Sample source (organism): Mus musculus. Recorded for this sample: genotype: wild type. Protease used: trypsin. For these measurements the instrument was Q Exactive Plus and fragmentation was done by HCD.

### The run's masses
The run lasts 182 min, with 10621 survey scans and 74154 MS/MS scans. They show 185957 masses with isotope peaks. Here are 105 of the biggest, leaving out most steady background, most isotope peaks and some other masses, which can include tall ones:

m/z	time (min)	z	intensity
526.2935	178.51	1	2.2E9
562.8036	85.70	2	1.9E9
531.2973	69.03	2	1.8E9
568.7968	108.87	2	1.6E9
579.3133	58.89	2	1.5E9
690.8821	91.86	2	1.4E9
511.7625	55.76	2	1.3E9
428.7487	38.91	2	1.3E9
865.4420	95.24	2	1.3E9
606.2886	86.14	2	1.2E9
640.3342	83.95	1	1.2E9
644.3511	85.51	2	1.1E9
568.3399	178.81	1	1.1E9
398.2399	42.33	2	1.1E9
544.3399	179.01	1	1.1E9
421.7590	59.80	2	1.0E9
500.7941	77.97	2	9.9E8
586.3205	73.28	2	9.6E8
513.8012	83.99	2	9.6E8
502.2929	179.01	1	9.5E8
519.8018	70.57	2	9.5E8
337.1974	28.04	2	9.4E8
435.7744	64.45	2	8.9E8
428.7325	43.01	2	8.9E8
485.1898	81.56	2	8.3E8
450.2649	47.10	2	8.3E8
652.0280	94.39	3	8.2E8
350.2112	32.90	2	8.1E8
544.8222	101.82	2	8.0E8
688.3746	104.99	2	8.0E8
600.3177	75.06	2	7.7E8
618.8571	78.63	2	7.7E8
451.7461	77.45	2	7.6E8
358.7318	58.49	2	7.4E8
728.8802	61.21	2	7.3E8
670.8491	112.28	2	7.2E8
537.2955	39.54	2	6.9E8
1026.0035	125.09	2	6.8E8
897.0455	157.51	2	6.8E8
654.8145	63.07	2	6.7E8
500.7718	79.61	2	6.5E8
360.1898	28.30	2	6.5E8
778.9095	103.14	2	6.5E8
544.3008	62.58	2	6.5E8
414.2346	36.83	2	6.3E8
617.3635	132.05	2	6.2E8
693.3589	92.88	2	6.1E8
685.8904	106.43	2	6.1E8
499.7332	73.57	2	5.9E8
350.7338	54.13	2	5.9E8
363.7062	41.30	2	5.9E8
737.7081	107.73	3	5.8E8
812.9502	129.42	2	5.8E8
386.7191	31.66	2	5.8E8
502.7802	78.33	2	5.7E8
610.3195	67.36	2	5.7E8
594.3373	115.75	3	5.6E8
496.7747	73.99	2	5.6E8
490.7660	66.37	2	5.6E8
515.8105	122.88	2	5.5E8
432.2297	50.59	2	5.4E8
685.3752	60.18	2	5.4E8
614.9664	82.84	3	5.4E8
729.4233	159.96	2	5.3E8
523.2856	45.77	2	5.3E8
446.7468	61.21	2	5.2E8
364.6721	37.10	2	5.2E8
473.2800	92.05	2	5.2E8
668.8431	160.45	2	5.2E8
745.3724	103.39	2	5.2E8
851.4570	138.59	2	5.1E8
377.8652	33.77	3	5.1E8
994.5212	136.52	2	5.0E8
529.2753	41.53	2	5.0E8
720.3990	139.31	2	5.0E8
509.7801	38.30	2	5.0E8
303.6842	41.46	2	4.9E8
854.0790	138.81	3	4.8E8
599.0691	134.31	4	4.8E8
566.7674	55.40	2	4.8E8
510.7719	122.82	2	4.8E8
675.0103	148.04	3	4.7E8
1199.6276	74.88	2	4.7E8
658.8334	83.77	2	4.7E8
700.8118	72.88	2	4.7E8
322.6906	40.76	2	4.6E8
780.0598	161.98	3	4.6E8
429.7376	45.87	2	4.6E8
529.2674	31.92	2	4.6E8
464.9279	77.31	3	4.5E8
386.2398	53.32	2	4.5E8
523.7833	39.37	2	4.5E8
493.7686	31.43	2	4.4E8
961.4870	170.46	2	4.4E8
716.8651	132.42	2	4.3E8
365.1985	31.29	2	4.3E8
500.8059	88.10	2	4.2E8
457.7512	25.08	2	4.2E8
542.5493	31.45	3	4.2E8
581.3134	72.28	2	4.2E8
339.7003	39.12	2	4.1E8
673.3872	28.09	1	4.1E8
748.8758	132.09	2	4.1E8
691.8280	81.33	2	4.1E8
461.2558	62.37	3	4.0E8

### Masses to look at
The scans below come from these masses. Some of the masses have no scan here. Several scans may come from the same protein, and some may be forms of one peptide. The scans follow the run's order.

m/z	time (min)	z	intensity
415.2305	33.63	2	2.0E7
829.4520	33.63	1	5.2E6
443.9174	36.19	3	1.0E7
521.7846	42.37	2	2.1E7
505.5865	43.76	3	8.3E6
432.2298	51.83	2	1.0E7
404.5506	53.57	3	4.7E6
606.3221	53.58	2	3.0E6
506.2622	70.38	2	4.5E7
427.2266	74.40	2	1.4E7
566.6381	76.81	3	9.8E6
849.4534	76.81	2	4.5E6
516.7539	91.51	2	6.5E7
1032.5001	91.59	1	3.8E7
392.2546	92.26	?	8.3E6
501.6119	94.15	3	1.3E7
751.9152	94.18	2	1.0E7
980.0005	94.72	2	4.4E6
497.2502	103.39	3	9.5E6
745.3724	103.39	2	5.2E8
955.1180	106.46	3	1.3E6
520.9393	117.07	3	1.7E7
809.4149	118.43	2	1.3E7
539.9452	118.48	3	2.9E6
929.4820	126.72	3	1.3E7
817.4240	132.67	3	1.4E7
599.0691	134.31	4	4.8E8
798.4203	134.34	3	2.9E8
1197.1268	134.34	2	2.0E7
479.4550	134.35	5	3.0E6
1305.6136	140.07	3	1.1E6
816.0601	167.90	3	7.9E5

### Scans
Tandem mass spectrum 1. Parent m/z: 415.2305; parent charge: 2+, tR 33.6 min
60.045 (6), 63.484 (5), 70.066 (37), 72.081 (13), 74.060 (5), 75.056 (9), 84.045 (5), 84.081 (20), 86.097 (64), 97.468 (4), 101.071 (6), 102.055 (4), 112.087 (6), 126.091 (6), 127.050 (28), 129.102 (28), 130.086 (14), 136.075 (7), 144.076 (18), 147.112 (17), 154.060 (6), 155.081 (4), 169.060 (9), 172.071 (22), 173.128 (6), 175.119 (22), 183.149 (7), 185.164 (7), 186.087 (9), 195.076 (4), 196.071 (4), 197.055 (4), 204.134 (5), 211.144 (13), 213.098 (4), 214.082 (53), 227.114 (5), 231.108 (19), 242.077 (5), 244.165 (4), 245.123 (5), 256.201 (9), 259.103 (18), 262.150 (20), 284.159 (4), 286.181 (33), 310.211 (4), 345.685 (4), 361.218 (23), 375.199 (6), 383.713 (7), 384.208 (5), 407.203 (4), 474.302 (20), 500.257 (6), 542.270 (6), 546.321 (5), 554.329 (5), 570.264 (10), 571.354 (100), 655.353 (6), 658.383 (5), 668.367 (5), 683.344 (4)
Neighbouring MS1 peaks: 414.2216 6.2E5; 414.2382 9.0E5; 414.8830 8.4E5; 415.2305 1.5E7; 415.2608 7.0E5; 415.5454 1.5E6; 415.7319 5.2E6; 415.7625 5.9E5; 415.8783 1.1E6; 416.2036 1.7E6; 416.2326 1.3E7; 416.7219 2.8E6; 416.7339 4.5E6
Assigned peaks: 571.354 -> y5+, 86.097 -> imm. L/I, 70.066 -> imm. P, 286.181 -> y5++, 361.218 -> y3+, 172.071 -> b1+, 175.119 -> y1+, 262.150 -> y2+, 474.302 -> y4+, 231.108 -> a2+, 259.103 -> b2+, 144.076 -> a1+, 72.081 -> imm. V, 211.144 -> internal PL, 183.149 -> internal PL-CO, 60.045 -> imm. S, 112.087 -> imm. R-NH3, 245.123 -> y2-NH3+, 242.077 -> b2-NH3+, 554.329 -> y5-NH3+, 658.383 -> y6+, 310.211 -> internal PLV
Best match: (+57.02)-NSPLVSR, probability 90%

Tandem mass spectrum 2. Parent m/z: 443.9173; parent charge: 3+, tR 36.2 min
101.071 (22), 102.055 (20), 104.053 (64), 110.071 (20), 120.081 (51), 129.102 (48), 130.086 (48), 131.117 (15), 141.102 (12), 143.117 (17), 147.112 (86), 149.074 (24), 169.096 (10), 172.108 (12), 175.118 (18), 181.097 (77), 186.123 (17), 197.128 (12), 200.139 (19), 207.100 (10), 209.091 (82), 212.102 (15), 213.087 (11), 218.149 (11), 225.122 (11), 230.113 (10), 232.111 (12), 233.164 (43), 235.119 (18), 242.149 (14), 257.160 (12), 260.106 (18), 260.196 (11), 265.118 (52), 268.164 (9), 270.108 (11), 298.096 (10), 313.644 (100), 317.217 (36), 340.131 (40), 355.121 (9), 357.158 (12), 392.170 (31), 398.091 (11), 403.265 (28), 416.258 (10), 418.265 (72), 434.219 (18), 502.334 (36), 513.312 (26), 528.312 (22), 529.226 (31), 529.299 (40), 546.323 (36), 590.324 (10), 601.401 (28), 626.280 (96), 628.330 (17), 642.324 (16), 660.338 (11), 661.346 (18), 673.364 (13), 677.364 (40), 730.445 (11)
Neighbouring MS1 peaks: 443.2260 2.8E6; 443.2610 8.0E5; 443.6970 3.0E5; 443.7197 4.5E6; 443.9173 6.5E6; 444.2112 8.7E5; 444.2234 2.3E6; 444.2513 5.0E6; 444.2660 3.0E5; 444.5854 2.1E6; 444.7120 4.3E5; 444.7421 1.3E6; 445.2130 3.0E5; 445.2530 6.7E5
Assigned peaks: 147.112 -> y1+, 130.086 -> y1-NH3+, 129.102 -> y1-H2O+, 502.334 -> y4+, 601.401 -> y5+, 403.265 -> y3+, 101.071 -> imm. Q, 102.055 -> imm. E, 200.139 -> y2-H2O+, 242.149 -> b2+, 218.149 -> y2+, 730.445 -> y6+, 225.122 -> b2-NH3+
Best match: IQEAGTEVVK(+57.02)AK, probability 90%

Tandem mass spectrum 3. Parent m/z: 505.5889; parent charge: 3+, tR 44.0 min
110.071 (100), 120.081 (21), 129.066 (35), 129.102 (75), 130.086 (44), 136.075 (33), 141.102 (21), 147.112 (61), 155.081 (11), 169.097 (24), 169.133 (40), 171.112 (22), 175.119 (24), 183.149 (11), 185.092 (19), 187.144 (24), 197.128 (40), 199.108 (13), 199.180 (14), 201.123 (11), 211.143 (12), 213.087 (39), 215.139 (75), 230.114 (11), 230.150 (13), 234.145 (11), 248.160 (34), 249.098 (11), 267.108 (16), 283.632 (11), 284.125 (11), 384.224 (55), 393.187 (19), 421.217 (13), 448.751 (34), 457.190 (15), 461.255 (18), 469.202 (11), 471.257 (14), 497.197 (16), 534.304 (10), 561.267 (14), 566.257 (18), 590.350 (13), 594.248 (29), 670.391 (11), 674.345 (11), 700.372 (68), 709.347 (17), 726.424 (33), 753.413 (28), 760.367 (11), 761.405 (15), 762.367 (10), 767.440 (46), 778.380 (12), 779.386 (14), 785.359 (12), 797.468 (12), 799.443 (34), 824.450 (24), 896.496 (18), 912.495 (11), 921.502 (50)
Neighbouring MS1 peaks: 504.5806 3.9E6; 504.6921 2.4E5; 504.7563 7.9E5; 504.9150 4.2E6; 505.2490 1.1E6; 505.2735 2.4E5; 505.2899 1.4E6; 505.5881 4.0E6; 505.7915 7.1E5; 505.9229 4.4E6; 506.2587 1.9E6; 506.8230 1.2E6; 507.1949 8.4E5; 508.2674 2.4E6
Assigned peaks: 110.071 -> imm. H, 129.102 -> y1-H2O+, 147.112 -> y1+, 921.502 -> y8+, 130.086 -> y1-NH3+, 248.160 -> y2+, 136.075 -> imm. Y, 594.248 -> b5+, 753.413 -> y6+, 824.450 -> y7+, 171.112 -> a2+, 461.255 -> y8++, 566.257 -> a5+, 709.347 -> y12++, 497.197 -> internal TEEH, 457.190 -> b4+, 561.267 -> internal PAYTQ, 590.350 -> y5+, 199.108 -> b2+, 230.150 -> y2-H2O+, 674.345 -> internal PAYTQI
Best match: PTEEHPAYTQITK, probability 99%

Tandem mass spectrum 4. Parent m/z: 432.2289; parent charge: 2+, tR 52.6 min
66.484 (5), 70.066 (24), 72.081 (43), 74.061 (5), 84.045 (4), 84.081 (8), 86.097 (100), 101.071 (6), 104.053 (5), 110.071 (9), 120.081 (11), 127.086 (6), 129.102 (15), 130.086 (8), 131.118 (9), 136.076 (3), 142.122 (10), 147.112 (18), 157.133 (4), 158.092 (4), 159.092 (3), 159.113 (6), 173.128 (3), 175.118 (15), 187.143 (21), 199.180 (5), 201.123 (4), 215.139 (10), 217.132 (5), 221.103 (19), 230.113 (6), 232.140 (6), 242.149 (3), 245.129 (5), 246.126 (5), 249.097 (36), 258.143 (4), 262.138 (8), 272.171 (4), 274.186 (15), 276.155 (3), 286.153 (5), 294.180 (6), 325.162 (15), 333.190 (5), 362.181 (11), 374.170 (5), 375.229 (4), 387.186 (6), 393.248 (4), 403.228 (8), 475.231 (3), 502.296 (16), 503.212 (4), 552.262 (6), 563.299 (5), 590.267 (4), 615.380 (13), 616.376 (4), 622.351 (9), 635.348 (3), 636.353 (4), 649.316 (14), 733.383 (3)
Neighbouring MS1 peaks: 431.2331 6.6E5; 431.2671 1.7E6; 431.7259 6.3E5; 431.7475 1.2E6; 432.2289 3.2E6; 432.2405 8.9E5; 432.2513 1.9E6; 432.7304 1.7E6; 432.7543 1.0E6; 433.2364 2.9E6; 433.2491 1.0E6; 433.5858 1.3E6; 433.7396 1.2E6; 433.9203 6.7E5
Assigned peaks: 86.097 -> imm. L/I, 70.066 -> imm. P, 187.143 -> a2+, 147.112 -> y1+, 325.162 -> y5++, 129.102 -> y1-H2O+, 649.316 -> y5+, 120.081 -> imm. F, 215.139 -> b2+, 84.081 -> imm. K-NH3, 130.086 -> y1-NH3+, 552.262 -> y4+, 387.186 -> y3-H2O+, 294.180 -> b3-H2O+, 74.061 -> imm. T, 374.170 -> internal PFE, 84.045 -> imm. E-H2O, 503.212 -> internal PFEE, 258.143 -> y2-H2O+, 276.155 -> y2+
Best match: ITPFEEK, probability 80%

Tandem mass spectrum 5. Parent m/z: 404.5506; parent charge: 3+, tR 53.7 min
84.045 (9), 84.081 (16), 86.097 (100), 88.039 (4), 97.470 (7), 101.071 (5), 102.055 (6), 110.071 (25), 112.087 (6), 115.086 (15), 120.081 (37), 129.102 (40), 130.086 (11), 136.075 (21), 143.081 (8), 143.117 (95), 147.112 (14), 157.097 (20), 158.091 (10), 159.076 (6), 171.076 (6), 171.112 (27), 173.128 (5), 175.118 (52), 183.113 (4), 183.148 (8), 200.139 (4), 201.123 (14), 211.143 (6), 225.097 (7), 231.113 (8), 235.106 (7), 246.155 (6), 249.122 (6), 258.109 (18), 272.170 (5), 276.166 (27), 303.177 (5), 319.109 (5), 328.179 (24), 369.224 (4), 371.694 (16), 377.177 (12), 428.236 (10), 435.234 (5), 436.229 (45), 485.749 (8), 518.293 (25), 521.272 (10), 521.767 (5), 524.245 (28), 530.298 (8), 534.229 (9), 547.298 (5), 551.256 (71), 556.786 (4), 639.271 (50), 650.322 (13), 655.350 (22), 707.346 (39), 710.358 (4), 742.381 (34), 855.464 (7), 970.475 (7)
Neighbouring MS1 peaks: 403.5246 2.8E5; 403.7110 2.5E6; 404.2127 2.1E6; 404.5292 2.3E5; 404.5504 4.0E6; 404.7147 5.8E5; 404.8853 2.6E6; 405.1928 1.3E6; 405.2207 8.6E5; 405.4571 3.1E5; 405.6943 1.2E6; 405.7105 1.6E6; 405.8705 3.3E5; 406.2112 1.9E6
Assigned peaks: 86.097 -> imm. L/I, 143.117 -> a2+, 175.118 -> y1+, 742.381 -> y6+, 171.112 -> b2+, 276.166 -> y2+, 518.293 -> y4+, 110.071 -> imm. H, 328.179 -> y5++, 655.350 -> y5+, 258.109 -> internal AAD, 371.694 -> y6++, 115.086 -> internal AA-CO, 201.123 -> internal LS, 428.236 -> y7++, 521.272 -> y9++, 158.091 -> y1-NH3+, 84.045 -> imm. E-H2O, 143.081 -> internal AA, 485.749 -> y8++, 855.464 -> y7+, 225.097 -> internal SH, 102.055 -> imm. E, 112.087 -> imm. R-NH3, 173.128 -> internal LS-CO, 88.039 -> imm. D, 183.113 -> internal LS-H2O, 556.786 -> y10++
Best match: VAADLSHIETR, probability 99%

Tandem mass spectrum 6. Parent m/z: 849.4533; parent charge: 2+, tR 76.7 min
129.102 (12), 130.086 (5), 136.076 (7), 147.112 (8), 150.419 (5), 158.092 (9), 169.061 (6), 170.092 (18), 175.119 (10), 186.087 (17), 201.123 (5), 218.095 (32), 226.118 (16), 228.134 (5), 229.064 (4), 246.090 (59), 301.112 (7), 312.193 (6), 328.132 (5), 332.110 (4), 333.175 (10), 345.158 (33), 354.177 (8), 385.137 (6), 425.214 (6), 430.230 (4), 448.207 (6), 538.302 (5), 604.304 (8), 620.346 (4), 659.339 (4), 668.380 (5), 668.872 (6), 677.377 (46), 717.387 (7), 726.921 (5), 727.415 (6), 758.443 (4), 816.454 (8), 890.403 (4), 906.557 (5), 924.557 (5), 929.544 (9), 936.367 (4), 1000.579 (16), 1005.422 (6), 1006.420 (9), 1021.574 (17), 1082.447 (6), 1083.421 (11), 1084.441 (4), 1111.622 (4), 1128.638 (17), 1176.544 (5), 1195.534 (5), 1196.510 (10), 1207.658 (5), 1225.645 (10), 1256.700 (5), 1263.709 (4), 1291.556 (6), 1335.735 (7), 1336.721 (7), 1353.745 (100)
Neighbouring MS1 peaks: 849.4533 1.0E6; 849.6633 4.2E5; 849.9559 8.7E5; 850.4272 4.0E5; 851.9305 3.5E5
Assigned peaks: 1353.745 -> y12+, 246.090 -> b2+, 677.377 -> y12++, 345.158 -> b3+, 218.095 -> a2+, 1128.638 -> y10+, 1000.579 -> y9+, 226.118 -> internal PQ, 129.102 -> y1-H2O+, 333.175 -> y3+, 929.544 -> y8+, 147.112 -> y1+, 604.304 -> y5+, 354.177 -> internal PQQ, 816.454 -> y7+, 1336.721 -> y12-NH3+, 1335.735 -> y12-H2O+, 717.387 -> y6+, 425.214 -> internal PQQA, 668.872 -> y12-NH3++, 448.207 -> y4+, 1256.700 -> y11+, 130.086 -> y1-NH3+, 668.380 -> y12-H2O++, 328.132 -> b3-NH3+, 726.921 -> y13++, 620.346 -> y11-NH3++, 1111.622 -> y10-NH3+, 229.064 -> b2-NH3+
Best match: NMVPQQALVIRDGEK, probability 99%

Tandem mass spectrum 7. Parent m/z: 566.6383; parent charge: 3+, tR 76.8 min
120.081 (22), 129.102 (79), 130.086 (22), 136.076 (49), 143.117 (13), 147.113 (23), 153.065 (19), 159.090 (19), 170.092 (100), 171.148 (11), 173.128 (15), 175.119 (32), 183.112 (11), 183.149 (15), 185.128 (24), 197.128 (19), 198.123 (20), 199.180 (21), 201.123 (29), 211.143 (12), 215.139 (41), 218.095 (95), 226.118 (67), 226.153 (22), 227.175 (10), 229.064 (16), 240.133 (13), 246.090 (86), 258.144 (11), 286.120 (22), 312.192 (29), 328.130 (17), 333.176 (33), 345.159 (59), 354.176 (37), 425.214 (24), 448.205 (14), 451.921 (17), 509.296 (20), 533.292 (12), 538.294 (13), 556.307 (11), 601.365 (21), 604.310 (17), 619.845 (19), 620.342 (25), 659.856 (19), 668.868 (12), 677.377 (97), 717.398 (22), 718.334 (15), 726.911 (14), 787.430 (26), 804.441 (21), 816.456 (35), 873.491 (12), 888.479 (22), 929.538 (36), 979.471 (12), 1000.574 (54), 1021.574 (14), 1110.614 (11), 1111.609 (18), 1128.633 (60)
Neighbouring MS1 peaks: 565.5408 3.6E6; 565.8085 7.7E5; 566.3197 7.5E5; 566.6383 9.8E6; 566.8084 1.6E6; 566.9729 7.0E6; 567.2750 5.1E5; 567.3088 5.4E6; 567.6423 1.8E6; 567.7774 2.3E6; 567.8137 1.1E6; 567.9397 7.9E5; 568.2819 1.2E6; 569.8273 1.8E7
The same neutral mass as scan 6, in a different charge state and at about the same time. The peaks in common include that scan's y5+, y6+, y7+, y8+, y9+, y10+, y12++ and y13++.
Assigned peaks: 677.377 -> y12++, 218.095 -> a2+, 246.090 -> b2+, 129.102 -> y1-H2O+, 226.118 -> internal PQ, 1128.633 -> y10+, 345.159 -> b3+, 1000.574 -> y9+, 354.176 -> internal PQQ, 929.538 -> y8+, 816.456 -> y7+, 333.176 -> y3+, 620.342 -> y11-NH3++, 185.128 -> internal AL, 425.214 -> internal PQQA, 147.113 -> y1+, 130.086 -> y1-NH3+, 717.398 -> y6+, 198.123 -> internal PQ-CO, 619.845 -> y11-H2O++, 197.128 -> internal VP, 1111.609 -> y10-NH3+, 604.310 -> y5+, 451.921 -> y12+++, 328.130 -> b3-NH3+, 229.064 -> b2-NH3+, 448.205 -> y4+, 726.911 -> y13++, 538.294 -> internal PQQAL, 668.868 -> y12-NH3++, 258.144 -> y2-H2O+, 1110.614 -> y10-H2O+, 556.307 -> y10-NH3++
Best match: NMVPQQALVIRDGEK, probability 99%

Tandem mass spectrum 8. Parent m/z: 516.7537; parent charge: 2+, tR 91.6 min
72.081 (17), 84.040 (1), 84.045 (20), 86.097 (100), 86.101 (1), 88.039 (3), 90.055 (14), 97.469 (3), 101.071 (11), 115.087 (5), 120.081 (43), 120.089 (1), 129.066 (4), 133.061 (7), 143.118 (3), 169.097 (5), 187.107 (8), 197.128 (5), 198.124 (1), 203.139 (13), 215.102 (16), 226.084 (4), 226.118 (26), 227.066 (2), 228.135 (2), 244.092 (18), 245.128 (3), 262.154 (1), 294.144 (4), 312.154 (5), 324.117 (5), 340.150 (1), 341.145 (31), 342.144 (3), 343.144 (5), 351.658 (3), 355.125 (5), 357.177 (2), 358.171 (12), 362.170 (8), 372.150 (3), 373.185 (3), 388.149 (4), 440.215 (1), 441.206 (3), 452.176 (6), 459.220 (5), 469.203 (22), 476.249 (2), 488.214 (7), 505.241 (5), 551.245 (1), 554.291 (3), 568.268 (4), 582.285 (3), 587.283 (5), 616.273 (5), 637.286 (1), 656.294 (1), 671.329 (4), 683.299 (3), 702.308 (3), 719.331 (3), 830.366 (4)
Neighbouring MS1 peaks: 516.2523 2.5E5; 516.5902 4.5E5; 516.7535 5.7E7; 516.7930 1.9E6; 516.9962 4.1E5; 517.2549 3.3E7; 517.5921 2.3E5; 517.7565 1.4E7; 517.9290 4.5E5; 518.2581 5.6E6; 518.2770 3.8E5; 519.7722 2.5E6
Assigned peaks: 86.097 -> imm. L/I, 120.081 -> imm. F, 341.145 -> internal PQD, 226.118 -> internal PQ, 469.203 -> internal PQDQ, 84.045 -> imm. Q-NH3, 244.092 -> internal QD, 72.081 -> imm. V, 215.102 -> b2+, 90.055 -> y1+, 203.139 -> y2+, 101.071 -> imm. Q, 362.170 -> b3+, 187.107 -> a2+, 488.214 -> internal DFPQ, 587.283 -> b5+, 459.220 -> b4+, 830.366 -> b7+, 671.329 -> y6+, 245.128 -> internal FP, 88.039 -> imm. D, 373.185 -> internal FPQ, 702.308 -> b6+, 582.285 -> internal PQDQL, 372.150 -> internal QDQ, 357.177 -> internal DQL, 198.124 -> internal PQ-CO
Best match: VDFPQDQLA, probability 99%

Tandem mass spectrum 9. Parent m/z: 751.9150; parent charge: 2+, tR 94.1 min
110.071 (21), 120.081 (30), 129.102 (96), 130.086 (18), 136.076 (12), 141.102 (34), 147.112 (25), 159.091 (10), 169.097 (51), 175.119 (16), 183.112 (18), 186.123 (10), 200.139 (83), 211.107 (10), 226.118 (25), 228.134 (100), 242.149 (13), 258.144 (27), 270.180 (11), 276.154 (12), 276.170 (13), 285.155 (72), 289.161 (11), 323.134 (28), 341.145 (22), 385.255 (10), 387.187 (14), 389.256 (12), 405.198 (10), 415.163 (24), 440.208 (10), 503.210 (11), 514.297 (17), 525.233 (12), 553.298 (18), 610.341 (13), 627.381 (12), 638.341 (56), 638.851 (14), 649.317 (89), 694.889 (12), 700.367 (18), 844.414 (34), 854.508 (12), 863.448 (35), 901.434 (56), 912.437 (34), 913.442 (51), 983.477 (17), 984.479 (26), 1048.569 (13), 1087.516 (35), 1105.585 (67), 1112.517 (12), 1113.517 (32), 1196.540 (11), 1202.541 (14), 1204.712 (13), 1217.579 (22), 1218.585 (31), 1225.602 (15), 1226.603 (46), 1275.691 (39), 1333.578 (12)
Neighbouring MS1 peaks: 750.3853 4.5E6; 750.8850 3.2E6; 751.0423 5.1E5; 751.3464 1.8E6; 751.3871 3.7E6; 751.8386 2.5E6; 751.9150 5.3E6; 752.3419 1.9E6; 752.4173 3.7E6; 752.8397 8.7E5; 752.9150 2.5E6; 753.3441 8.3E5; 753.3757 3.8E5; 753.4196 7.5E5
Assigned peaks: 228.134 -> b2+, 129.102 -> y1-H2O+, 649.317 -> y5+, 200.139 -> a2+, 285.155 -> b3+, 1105.585 -> y9+, 1275.691 -> y11+, 863.448 -> y7+, 120.081 -> imm. F, 258.144 -> y2-H2O+, 147.112 -> y1+, 130.086 -> y1-NH3+, 553.298 -> y9++, 387.187 -> y3-H2O+, 1048.569 -> y8+, 694.889 -> y12++, 276.154 -> y2+, 854.508 -> b8+, 503.210 -> internal PFEE, 405.198 -> y3+, 211.107 -> b2-NH3+
Best match: NLGIGK(+57.02)ITPFEEK, probability 90%

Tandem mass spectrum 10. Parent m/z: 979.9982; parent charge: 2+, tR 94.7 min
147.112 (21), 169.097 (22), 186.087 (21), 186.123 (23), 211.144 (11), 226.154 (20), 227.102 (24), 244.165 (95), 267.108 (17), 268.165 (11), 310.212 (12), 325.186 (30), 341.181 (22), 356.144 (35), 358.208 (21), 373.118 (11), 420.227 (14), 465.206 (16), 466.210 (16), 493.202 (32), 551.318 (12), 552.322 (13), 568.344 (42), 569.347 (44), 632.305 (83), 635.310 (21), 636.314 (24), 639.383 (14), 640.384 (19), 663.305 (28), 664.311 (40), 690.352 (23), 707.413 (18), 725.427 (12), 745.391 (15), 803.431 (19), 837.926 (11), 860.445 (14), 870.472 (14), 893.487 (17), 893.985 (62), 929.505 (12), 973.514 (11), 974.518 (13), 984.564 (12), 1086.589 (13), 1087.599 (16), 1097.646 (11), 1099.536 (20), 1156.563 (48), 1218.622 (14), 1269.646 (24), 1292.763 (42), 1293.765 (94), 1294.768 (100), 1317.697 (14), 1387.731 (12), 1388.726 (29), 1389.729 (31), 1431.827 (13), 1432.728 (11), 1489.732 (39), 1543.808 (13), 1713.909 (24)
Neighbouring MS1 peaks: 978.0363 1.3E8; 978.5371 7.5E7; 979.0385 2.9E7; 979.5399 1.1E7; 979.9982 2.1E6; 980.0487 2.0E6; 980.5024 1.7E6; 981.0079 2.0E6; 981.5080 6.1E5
Assigned peaks: 632.305 -> y5+, 1156.563 -> y10+, 1489.732 -> y13+, 1269.646 -> y11+, 690.352 -> b6+, 147.112 -> y1+, 186.087 -> b2+, 1099.536 -> y9+, 803.431 -> b7+, 745.391 -> y6+, 420.227 -> y3+, 373.118 -> internal PDC(+57.02), 837.926 -> y14++, 268.165 -> internal LGP
Best match: ANVK(+57.02)GYLGPEQLPDC(+57.02)LK, probability 75%

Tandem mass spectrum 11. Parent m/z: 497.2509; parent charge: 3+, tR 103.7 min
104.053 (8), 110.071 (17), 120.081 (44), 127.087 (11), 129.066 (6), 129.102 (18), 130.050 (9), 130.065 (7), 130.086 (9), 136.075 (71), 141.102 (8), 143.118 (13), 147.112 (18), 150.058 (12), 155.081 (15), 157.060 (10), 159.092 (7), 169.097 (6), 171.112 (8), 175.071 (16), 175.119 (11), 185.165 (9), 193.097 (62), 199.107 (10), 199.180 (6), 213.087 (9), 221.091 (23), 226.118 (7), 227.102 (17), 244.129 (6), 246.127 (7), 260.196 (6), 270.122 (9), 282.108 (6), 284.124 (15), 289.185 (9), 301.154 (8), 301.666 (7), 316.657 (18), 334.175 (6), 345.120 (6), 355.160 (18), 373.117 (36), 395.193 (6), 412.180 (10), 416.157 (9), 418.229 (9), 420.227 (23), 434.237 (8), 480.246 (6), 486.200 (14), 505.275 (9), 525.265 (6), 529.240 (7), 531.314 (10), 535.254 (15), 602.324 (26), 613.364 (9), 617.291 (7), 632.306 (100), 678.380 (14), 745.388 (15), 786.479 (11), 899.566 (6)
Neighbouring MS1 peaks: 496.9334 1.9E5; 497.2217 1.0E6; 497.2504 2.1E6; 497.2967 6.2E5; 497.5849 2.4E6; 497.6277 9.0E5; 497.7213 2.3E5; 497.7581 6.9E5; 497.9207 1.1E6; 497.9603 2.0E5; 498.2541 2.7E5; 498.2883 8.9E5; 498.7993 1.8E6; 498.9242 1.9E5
Assigned peaks: 632.306 -> y5+, 136.075 -> imm. Y, 193.097 -> a2+, 373.117 -> internal PDC(+57.02), 420.227 -> y3+, 221.091 -> b2+, 355.160 -> internal PEQ, 129.102 -> y1-H2O+, 147.112 -> y1+, 316.657 -> y5++, 284.124 -> internal GPE, 535.254 -> y4+, 745.388 -> y6+, 486.200 -> internal LPDC(+57.02), 412.180 -> internal GPEQ, 130.086 -> y1-NH3+, 617.291 -> b6+, 260.196 -> y2+, 334.175 -> b3+
Best match: GYLGPEQLPDC(+57.02)LK, probability 99%

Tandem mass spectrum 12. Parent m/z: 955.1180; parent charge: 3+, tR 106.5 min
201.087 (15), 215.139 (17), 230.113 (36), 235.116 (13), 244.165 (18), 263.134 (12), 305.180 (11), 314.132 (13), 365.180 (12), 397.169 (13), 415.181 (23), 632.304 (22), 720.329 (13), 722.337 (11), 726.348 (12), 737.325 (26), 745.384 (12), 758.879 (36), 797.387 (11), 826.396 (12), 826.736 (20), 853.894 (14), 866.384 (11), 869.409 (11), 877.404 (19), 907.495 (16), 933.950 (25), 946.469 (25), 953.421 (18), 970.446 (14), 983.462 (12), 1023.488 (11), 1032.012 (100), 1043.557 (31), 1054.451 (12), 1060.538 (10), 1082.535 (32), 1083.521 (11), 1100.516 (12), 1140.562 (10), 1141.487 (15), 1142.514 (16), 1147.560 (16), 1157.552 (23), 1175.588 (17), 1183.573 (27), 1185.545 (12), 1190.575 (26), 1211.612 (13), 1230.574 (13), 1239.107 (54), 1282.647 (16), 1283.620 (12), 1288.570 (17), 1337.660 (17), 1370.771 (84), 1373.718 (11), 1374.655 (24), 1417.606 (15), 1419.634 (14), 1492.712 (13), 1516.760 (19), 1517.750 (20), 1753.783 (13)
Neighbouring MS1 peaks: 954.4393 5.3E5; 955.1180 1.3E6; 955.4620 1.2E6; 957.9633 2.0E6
Assigned peaks: 1032.012 -> y19++, 1239.107 -> y23++, 1082.535 -> y20++, 1190.575 -> y22++, 933.950 -> y17++, 415.181 -> internal PSET, 826.736 -> y23+++ 13C, 877.404 -> y16++, 1337.660 -> y13+, 907.495 -> y9+, 201.087 -> b2+, 1230.574 -> y23-NH3++, 314.132 -> internal PSE, 1753.783 -> y16+, 826.396 -> y23+++, 1023.488 -> y19-NH3++, 305.180 -> y3+, 797.387 -> y15++
Best match: AEWPSETPVLC(+57.02)QQC(+57.02)GGRPGVTFTSAK, probability 90%

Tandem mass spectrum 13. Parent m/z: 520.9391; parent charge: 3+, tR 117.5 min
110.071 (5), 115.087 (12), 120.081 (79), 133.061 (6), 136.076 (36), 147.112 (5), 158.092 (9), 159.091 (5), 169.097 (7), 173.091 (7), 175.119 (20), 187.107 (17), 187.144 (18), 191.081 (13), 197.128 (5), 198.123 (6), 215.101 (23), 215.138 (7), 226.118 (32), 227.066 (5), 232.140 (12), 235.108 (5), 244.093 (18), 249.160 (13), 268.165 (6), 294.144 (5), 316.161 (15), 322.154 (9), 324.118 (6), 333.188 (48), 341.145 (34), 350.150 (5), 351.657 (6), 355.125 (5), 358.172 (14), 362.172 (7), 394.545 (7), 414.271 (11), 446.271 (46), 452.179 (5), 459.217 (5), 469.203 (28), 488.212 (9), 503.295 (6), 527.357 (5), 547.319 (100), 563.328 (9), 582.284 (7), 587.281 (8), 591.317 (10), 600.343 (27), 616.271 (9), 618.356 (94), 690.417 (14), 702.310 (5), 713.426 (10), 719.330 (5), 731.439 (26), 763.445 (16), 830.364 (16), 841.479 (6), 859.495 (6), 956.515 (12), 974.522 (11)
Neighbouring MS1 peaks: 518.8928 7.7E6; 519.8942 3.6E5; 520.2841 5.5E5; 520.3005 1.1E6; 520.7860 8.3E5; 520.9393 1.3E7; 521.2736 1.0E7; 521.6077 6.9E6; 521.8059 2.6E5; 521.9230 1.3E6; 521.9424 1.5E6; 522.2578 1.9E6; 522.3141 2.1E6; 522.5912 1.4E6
Compared with scan 8, the neutral mass is about 528.30 Da heavier. Recurring here: scan 8's b2+, b3+, b5+, b6+ and b7+. Shifted by that mass: scan 8's y1+ to 618.356 (y6+ here), y2+ to 731.439 (y7+ here).
Assigned peaks: 547.319 -> y5+, 618.356 -> y6+, 120.081 -> imm. F, 333.188 -> y3+, 446.271 -> y4+, 341.145 -> internal PQD, 226.118 -> internal PQ, 469.203 -> internal PQDQ, 600.343 -> y6-H2O+, 731.439 -> y7+, 215.101 -> b2+, 175.119 -> y1+, 244.093 -> internal QD, 187.144 -> internal TL-CO, 187.107 -> a2+, 830.364 -> b7+, 316.161 -> y3-NH3+, 232.140 -> y2+, 956.515 -> y9-H2O+, 974.522 -> y9+, 591.317 -> y11-H2O++, 713.426 -> y7-H2O+, 158.092 -> y1-NH3+, 488.212 -> internal DFPQ, 587.281 -> b5+, 582.284 -> internal PQDQL, 215.138 -> internal TL, 362.172 -> b3+, 173.091 -> internal AT, 859.495 -> y8+, 198.123 -> internal PQ-CO, 841.479 -> y8-H2O+, 702.310 -> b6+, 197.128 -> internal TL-H2O
Best match: VDFPQDQLATLTGR, probability 99%

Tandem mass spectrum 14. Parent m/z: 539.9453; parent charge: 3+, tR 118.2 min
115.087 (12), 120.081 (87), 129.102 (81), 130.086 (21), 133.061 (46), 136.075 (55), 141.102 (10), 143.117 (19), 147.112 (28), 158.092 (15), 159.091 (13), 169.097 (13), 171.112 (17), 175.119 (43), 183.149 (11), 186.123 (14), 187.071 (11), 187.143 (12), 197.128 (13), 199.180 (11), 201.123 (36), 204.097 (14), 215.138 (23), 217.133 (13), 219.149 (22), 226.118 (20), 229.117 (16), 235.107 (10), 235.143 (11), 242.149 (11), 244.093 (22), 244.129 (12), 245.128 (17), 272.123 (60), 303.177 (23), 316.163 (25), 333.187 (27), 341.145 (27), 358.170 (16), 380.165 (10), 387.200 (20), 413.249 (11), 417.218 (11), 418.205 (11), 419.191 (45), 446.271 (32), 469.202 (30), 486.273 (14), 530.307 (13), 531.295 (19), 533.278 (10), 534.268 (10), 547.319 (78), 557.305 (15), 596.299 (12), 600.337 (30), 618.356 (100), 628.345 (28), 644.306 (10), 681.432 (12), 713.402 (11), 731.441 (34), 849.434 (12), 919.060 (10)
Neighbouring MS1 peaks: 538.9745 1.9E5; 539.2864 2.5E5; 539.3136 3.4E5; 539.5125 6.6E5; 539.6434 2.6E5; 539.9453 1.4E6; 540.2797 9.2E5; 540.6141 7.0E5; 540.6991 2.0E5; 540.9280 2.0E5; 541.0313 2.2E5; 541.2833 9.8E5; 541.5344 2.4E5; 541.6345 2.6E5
Against scan 13, this peptide measures about 57.02 Da heavier. Shared peaks include that scan's y1+, y3+, y4+, y5+, y6+ and y7+. Moved by the same mass: scan 13's b2+ to 272.123, b3+ to 419.191, b5+ to 644.306.
Assigned peaks: 618.356 -> y6+, 120.081 -> imm. F, 129.102 -> a1+, 547.319 -> y5+, 272.123 -> b2+, 419.191 -> b3+, 175.119 -> y1+, 731.441 -> y7+, 446.271 -> y4+, 469.202 -> internal PQDQ, 333.187 -> y3+, 341.145 -> internal PQD, 316.163 -> y3-NH3+, 215.138 -> internal TL, 244.093 -> internal QD, 226.118 -> internal PQ, 245.128 -> internal FP, 158.092 -> y1-NH3+, 217.133 -> internal FP-CO, 197.128 -> internal TL-H2O, 244.129 -> a2+, 187.143 -> internal TL-CO, 242.149 -> internal QL, 644.306 -> b5+, 534.268 -> prec-NH3+++
Best match: (+57.02)-VDFPQDQLATLTGR, probability 70%

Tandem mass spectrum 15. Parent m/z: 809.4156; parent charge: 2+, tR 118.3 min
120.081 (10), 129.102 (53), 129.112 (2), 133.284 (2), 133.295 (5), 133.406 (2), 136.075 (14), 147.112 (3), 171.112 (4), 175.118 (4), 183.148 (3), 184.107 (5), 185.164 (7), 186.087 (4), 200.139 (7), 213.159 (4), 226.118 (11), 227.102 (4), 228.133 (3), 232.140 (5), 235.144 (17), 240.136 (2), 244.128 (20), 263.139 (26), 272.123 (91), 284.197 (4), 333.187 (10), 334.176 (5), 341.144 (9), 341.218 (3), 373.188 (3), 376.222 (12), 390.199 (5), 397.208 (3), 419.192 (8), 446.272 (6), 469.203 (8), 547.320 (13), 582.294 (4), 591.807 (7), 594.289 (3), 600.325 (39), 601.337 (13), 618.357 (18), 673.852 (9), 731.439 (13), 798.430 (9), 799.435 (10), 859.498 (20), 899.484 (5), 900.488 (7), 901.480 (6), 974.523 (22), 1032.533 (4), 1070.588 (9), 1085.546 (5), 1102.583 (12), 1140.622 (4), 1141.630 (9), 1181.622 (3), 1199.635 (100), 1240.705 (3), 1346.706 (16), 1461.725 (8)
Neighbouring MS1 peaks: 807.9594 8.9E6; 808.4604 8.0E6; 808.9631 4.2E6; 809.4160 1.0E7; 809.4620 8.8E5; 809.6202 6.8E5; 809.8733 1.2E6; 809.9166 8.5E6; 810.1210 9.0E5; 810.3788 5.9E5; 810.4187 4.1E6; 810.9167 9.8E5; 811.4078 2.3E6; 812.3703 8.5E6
Compared with scan 13, this peptide measures about 57.02 Da heavier. Shared peaks include scan 13's y2+, y3+, y4+, y5+, y6+, y7+, y8+ and y9+. Shifted by that mass: scan 13's b2+ to 272.123, b3+ to 419.192.
Assigned peaks: 1199.635 -> y11+, 272.123 -> b2+, 129.102 -> a1+, 600.325 -> y11++, 974.523 -> y9+, 859.498 -> y8+, 244.128 -> a2+, 618.357 -> y6+, 1346.706 -> y12+, 731.439 -> y7+, 547.320 -> y5+, 1102.583 -> y10+, 226.118 -> internal PQ, 333.187 -> y3+, 120.081 -> imm. F, 341.144 -> internal PQD, 673.852 -> y12++, 419.192 -> b3+, 1461.725 -> y13+, 469.203 -> internal PQDQ, 591.807 -> y11-NH3++, 446.272 -> y4+, 232.140 -> y2+, 1085.546 -> y10-NH3+, 175.118 -> y1+, 373.188 -> internal FPQ, 1181.622 -> y11-H2O+, 129.112 -> imm. R
Best match: (+57.02)-VDFPQDQLATLTGR, probability 85%

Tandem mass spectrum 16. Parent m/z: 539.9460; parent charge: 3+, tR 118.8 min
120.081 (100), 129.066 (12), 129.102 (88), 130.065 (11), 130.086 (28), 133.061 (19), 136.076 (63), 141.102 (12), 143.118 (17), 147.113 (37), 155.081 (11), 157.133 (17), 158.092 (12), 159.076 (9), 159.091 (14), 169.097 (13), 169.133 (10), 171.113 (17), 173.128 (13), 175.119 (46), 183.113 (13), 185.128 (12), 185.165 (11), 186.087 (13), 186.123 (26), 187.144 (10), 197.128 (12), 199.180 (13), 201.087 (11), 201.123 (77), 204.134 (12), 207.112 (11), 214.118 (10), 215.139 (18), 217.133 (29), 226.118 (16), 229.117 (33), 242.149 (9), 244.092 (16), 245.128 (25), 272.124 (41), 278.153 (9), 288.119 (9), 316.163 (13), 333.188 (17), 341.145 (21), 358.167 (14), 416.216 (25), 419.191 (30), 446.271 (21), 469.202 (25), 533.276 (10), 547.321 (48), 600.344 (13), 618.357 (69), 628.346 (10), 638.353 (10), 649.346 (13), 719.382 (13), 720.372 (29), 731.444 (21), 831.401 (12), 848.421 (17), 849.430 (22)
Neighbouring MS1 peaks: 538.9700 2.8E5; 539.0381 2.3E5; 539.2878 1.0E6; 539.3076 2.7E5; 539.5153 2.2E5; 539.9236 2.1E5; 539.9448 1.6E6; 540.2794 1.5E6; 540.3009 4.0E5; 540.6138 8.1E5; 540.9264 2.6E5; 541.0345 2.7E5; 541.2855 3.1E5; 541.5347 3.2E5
The same neutral mass as scan 15, in a different charge state and at about the same time. Recurring here: that scan's b2+, b3+, y1+, y3+, y4+, y5+, y6+ and y7+.
Assigned peaks: 120.081 -> imm. F, 129.102 -> a1+, 618.357 -> y6+, 547.321 -> y5+, 175.119 -> y1+, 272.124 -> b2+, 419.191 -> b3+, 469.202 -> internal PQDQ, 446.271 -> y4+, 731.444 -> y7+, 341.145 -> internal PQD, 333.188 -> y3+, 600.344 -> y6-H2O+, 316.163 -> y3-NH3+, 158.092 -> y1-NH3+
Best match: (+57.02)-VDFPQDQLATLTGR, probability 70%

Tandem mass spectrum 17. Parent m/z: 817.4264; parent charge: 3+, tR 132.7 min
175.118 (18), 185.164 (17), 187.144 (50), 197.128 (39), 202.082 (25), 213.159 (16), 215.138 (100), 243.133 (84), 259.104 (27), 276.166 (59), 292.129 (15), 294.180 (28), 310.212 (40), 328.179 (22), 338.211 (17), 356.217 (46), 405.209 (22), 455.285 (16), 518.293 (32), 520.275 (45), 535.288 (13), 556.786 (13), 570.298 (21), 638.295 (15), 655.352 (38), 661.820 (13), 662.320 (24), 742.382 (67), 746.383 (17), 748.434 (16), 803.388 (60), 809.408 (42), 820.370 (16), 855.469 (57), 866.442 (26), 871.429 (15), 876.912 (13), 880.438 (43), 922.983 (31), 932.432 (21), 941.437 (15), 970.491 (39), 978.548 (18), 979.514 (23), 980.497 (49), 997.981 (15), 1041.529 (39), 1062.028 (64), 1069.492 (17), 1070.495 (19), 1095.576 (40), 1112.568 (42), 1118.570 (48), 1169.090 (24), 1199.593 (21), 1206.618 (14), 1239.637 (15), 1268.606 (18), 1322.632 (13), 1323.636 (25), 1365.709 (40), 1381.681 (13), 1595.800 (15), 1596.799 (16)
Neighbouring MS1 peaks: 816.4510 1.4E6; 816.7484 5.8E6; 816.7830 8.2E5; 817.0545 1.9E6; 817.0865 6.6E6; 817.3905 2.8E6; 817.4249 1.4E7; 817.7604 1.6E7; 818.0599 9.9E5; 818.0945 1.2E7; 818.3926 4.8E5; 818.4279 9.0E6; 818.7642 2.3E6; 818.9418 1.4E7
Compared with scan 5, the neutral mass is about 1238.63 Da heavier. Shared peaks include scan 5's y1+, y2+, y4+, y5+, y5++, y6+, y7+ and y10++.
Assigned peaks: 215.138 -> b2+, 243.133 -> internal IE, 742.382 -> y6+, 1062.028 -> y19++, 276.166 -> y2+, 855.469 -> y7+, 187.144 -> a2+, 980.497 -> y18++, 1118.570 -> y20++, 1112.568 -> y10+, 1365.709 -> y13+, 310.212 -> b3-H2O+, 1041.529 -> y9+, 970.491 -> y8+, 197.128 -> b2-H2O+, 655.352 -> y5+, 518.293 -> y4+, 922.983 -> y17++, 866.442 -> y16++, 1169.090 -> y21++, 405.209 -> y3+, 328.179 -> y5++, 175.118 -> y1+, 1596.799 -> b15+ 13C, 1239.637 -> b11+, 1595.800 -> b15+, 556.786 -> y10++
Best match: LTLYDIAH(+57.02)TPGVAADLSHIETR, probability 70%

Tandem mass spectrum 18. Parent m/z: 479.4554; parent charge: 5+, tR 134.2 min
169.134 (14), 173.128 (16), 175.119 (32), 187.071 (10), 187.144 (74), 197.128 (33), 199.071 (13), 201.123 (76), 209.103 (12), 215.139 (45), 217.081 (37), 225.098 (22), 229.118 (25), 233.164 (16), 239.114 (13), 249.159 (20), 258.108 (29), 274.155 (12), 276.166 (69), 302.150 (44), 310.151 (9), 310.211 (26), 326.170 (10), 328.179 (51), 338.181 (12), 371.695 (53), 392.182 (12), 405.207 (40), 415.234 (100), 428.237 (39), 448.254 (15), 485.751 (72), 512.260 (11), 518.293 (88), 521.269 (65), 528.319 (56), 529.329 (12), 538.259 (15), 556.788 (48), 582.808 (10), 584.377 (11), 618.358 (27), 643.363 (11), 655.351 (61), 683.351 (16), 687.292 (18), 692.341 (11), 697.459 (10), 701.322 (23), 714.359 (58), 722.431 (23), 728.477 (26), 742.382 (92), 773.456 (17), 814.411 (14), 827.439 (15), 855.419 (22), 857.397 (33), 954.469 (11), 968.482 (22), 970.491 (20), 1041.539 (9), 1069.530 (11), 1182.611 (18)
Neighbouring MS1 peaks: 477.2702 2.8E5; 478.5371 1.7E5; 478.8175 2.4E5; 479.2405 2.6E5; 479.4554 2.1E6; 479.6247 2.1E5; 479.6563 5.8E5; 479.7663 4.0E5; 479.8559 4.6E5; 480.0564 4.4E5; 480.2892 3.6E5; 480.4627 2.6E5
Against scan 5, this peptide measures about 1181.61 Da heavier. Recurring here: that scan's y5+, y5++, y6+, y6++, y7++, y8++, y9++ and y10++.
Assigned peaks: 742.382 -> y6+, 518.293 -> y4+, 201.123 -> internal LS, 187.144 -> a2+, 485.751 -> y8++, 276.166 -> y2+, 521.269 -> y9++, 655.351 -> y5+, 371.695 -> y6++, 328.179 -> y5++, 556.788 -> y10++, 215.139 -> b2+, 405.207 -> y3+, 428.237 -> y7++, 197.128 -> b2-H2O+, 175.119 -> y1+, 258.108 -> internal AAD, 310.211 -> b3-H2O+, 229.118 -> internal DI, 225.098 -> internal SH, 970.491 -> y8+, 1182.611 -> b11+, 173.128 -> internal LS-CO, 239.114 -> internal HT, 338.181 -> internal LSH, 392.182 -> internal LYD, 209.103 -> internal AH, 512.260 -> y9-H2O++, 582.808 -> b11-H2O++, 187.071 -> internal AD, 310.151 -> internal AHT, 1041.539 -> y9+
Best match: LTLYDIAHTPGVAADLSHIETR, probability 99%

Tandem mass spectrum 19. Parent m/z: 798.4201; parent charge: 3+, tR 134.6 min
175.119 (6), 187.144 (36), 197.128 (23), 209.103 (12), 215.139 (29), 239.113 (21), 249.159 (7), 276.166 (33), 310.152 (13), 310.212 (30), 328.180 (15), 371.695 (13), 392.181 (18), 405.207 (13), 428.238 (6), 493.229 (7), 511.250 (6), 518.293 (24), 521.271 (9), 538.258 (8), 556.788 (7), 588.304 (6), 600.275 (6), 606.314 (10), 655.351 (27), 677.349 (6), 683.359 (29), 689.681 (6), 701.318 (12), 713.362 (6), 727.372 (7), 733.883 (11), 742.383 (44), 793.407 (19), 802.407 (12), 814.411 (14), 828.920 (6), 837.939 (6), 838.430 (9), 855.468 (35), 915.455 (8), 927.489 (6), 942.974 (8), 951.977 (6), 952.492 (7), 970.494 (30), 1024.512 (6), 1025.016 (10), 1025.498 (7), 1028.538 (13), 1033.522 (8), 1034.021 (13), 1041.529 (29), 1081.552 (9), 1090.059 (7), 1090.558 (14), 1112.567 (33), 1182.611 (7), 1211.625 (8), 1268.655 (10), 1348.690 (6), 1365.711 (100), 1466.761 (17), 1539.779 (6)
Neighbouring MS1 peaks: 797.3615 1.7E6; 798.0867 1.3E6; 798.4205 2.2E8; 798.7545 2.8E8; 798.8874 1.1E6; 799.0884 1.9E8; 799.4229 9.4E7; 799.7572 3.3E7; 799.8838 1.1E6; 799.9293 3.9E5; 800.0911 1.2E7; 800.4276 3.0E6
The same neutral mass as scan 18, in a different charge state and at about the same time. Shared peaks include scan 18's y5++, y6+, y6++, y7++, y8+, y9+, y9++ and y10++.
Assigned peaks: 1365.711 -> y13+, 742.383 -> y6+, 187.144 -> a2+, 855.468 -> y7+, 1112.567 -> y10+, 276.166 -> y2+, 310.212 -> b3-H2O+, 970.494 -> y8+, 1041.529 -> y9+, 683.359 -> y13++, 215.139 -> b2+, 655.351 -> y5+, 518.293 -> y4+, 197.128 -> b2-H2O+, 239.113 -> internal HT, 793.407 -> y15-H2O++, 392.181 -> internal LYD, 1466.761 -> y14+, 328.180 -> y5++, 1090.558 -> y20++ 13C, 1034.021 -> y19++ 13C, 310.152 -> internal AHT, 405.207 -> y3+, 371.695 -> y6++, 1028.538 -> b9+, 209.103 -> internal AH, 802.407 -> y15++, 733.883 -> y14++, 1268.655 -> y12+, 606.314 -> b5+, 521.271 -> y9++, 1081.552 -> y20-NH3++, 942.974 -> y18-H2O++, 1033.522 -> y19++, 1211.625 -> y11+, 493.229 -> internal TLYD, 1090.059 -> y20++, 1182.611 -> b11+, 556.788 -> y10++, 952.492 -> y8-H2O+, 511.250 -> internal PGVAAD, 175.119 -> y1+, 428.238 -> y7++, 1024.512 -> y9-NH3+, 927.489 -> b8+, 951.977 -> y18++, 828.920 -> y16-H2O++, 1348.690 -> y13-NH3+, 588.304 -> b5-H2O+
Best match: LTLYDIAHTPGVAADLSHIETR, probability 99%

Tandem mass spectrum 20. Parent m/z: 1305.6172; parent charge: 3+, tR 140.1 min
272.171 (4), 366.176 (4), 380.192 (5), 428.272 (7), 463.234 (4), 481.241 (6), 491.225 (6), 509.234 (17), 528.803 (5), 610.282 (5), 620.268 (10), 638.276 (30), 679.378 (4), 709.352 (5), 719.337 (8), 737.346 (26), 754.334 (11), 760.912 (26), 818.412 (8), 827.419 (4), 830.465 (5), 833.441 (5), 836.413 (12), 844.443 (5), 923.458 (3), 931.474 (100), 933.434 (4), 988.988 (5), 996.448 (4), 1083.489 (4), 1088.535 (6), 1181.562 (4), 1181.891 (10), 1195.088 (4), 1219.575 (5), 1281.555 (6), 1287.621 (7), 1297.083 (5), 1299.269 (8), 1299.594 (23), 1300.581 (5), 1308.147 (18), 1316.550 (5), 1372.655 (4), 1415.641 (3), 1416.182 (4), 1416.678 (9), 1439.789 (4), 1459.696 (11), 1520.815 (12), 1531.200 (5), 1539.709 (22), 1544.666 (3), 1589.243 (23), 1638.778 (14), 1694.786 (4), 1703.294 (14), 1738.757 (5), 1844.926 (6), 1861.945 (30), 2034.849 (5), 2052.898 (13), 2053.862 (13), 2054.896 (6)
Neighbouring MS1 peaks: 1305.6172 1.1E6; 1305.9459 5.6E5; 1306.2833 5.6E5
Assigned peaks: 931.474 -> y15++, 638.276 -> b5+, 1861.945 -> y15+, 737.346 -> b6+, 760.912 -> y12++, 1299.594 -> prec-NH3+++, 1589.243 -> y27++, 1539.709 -> y26++, 1308.147 -> y22++, 509.234 -> b4+, 1703.294 -> y29++, 1638.778 -> y28++, 2052.898 -> b18+, 836.413 -> b7+, 1520.815 -> y12+, 1459.696 -> y25++, 620.268 -> b5-H2O+, 1416.678 -> y24++ 13C, 719.337 -> b6-H2O+, 1299.269 -> prec-H2O+++, 428.272 -> y3+, 1844.926 -> y15-NH3+, 1088.535 -> y18++, 1281.555 -> b11-H2O+, 481.241 -> a4+, 491.225 -> b4-H2O+, 988.988 -> y16++, 610.282 -> a5+, 2034.849 -> b18-H2O+, 844.443 -> y6+, 528.803 -> y8++, 380.192 -> internal EIH, 1531.200 -> y26-NH3++, 1738.757 -> b15+, 709.352 -> a6+, 1372.655 -> y23++, 1694.786 -> y29-NH3++, 1416.182 -> y24++, 996.448 -> b8+, 827.419 -> y6-NH3+, 1195.088 -> y20++, 366.176 -> internal HEV, 679.378 -> y11++, 272.171 -> y2+
Best match: EEIHEVVC(+57.02)SSEPENVQADPEN(+0.98)YTSLLVTWERPR via the M+1 peak, probability 90%

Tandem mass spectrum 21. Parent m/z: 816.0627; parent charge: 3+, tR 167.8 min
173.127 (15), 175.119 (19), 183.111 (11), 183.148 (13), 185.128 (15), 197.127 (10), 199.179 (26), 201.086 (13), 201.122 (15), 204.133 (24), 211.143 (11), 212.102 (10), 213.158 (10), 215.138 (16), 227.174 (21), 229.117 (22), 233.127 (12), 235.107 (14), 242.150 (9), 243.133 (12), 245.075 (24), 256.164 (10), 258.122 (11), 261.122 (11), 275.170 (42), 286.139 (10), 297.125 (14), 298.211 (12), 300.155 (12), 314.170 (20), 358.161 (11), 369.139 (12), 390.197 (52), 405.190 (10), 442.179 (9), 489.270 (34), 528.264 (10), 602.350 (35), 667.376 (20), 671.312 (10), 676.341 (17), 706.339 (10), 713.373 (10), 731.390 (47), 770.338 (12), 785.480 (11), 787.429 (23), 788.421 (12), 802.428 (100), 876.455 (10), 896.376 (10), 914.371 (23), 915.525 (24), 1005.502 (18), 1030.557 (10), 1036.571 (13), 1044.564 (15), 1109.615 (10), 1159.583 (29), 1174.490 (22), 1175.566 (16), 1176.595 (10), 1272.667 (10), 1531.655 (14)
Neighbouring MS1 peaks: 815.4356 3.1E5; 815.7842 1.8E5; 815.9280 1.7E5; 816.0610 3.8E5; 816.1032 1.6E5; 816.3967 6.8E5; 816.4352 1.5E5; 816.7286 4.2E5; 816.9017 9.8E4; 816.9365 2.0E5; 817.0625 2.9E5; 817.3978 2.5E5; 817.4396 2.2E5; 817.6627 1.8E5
Assigned peaks: 802.428 -> y8+, 390.197 -> y4+, 731.390 -> y7+, 275.170 -> y3+, 602.350 -> y6+, 489.270 -> y5+, 1159.583 -> y11+, 204.133 -> y2+, 245.075 -> internal DE, 915.525 -> y9+, 914.371 -> b8+, 229.117 -> internal LD, 1174.490 -> b10+, 314.170 -> internal EIA, 215.138 -> internal EI-CO, 1044.564 -> y10+, 185.128 -> internal IA, 201.122 -> internal LD-CO, 1531.655 -> b13+, 201.086 -> internal AE, 243.133 -> internal EI, 233.127 -> internal PY-CO, 770.338 -> b6+, 358.161 -> internal LDE, 261.122 -> internal PY, 258.122 -> b2+, 896.376 -> b8-H2O+, 1272.667 -> y12+, 405.190 -> b3+, 713.373 -> y7-H2O+, 286.139 -> internal VDA, 213.158 -> internal LV, 442.179 -> internal FFM(+15.99)
Best match: WAFFM(+15.99)ASGPYLDEIAELVDAGK, probability 99%

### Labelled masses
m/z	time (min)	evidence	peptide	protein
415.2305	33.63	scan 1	(+57.02)-NSPLVSR	Mdh2
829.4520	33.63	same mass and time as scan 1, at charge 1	(+57.02)-NSPLVSR	Mdh2
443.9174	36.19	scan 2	IQEAGTEVVK(+57.02)AK	Mdh2
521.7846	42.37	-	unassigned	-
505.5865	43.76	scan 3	PTEEHPAYTQITK	Scamp1
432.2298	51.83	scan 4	ITPFEEK (uncertain)	Mdh2, if the peptide is right
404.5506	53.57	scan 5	VAADLSHIETR	Mdh2
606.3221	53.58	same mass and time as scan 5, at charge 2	VAADLSHIETR	Mdh2
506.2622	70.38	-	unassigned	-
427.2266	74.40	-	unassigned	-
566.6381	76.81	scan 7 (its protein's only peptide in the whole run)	NMVPQQALVIRDGEK	Atp1a4 (rests on one peptide)
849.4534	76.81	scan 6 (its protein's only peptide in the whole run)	NMVPQQALVIRDGEK	Atp1a4 (rests on one peptide)
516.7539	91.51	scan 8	VDFPQDQLA	Mdh2
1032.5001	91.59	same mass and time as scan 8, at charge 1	VDFPQDQLA	Mdh2
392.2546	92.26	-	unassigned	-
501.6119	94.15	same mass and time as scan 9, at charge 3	NLGIGK(+57.02)ITPFEEK	Mdh2
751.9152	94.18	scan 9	NLGIGK(+57.02)ITPFEEK	Mdh2
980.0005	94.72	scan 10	ANVK(+57.02)GYLGPEQLPDC(+57.02)LK (uncertain)	Mdh2, if the peptide is right
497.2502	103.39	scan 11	GYLGPEQLPDC(+57.02)LK	Mdh2
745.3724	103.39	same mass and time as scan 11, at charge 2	GYLGPEQLPDC(+57.02)LK	Mdh2
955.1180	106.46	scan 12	AEWPSETPVLC(+57.02)QQC(+57.02)GGRPGVTFTSAK	Ube2o
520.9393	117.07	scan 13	VDFPQDQLATLTGR	Mdh2
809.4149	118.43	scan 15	(+57.02)-VDFPQDQLATLTGR	Mdh2
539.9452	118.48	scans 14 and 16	(+57.02)-VDFPQDQLATLTGR (uncertain)	Mdh2, if the peptide is right
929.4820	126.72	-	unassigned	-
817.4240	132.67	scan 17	LTLYDIAH(+57.02)TPGVAADLSHIETR (uncertain)	Mdh2, if the peptide is right
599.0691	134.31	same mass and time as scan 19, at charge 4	LTLYDIAHTPGVAADLSHIETR	Mdh2
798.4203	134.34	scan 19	LTLYDIAHTPGVAADLSHIETR	Mdh2
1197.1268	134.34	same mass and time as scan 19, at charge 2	LTLYDIAHTPGVAADLSHIETR	Mdh2
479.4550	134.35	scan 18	LTLYDIAHTPGVAADLSHIETR	Mdh2
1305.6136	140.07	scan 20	EEIHEVVC(+57.02)SSEPENVQADPEN(+0.98)YTSLLVTWERPR via the M+1 peak	Ptprz1
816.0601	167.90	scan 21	WAFFM(+15.99)ASGPYLDEIAELVDAGK	Rtn4ip1

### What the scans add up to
- Scans 1, 2, 5, 8, 9, 11, 13, 15, 18 and 19: 8 peptides of Malate dehydrogenase, mitochondrial (Mdh2, P08249). These scans cover residues 46-74, 79-91, 216-241 and 302-314 of its 338 residues. Scans 4, 10, 14, 16 and 17 may belong here too.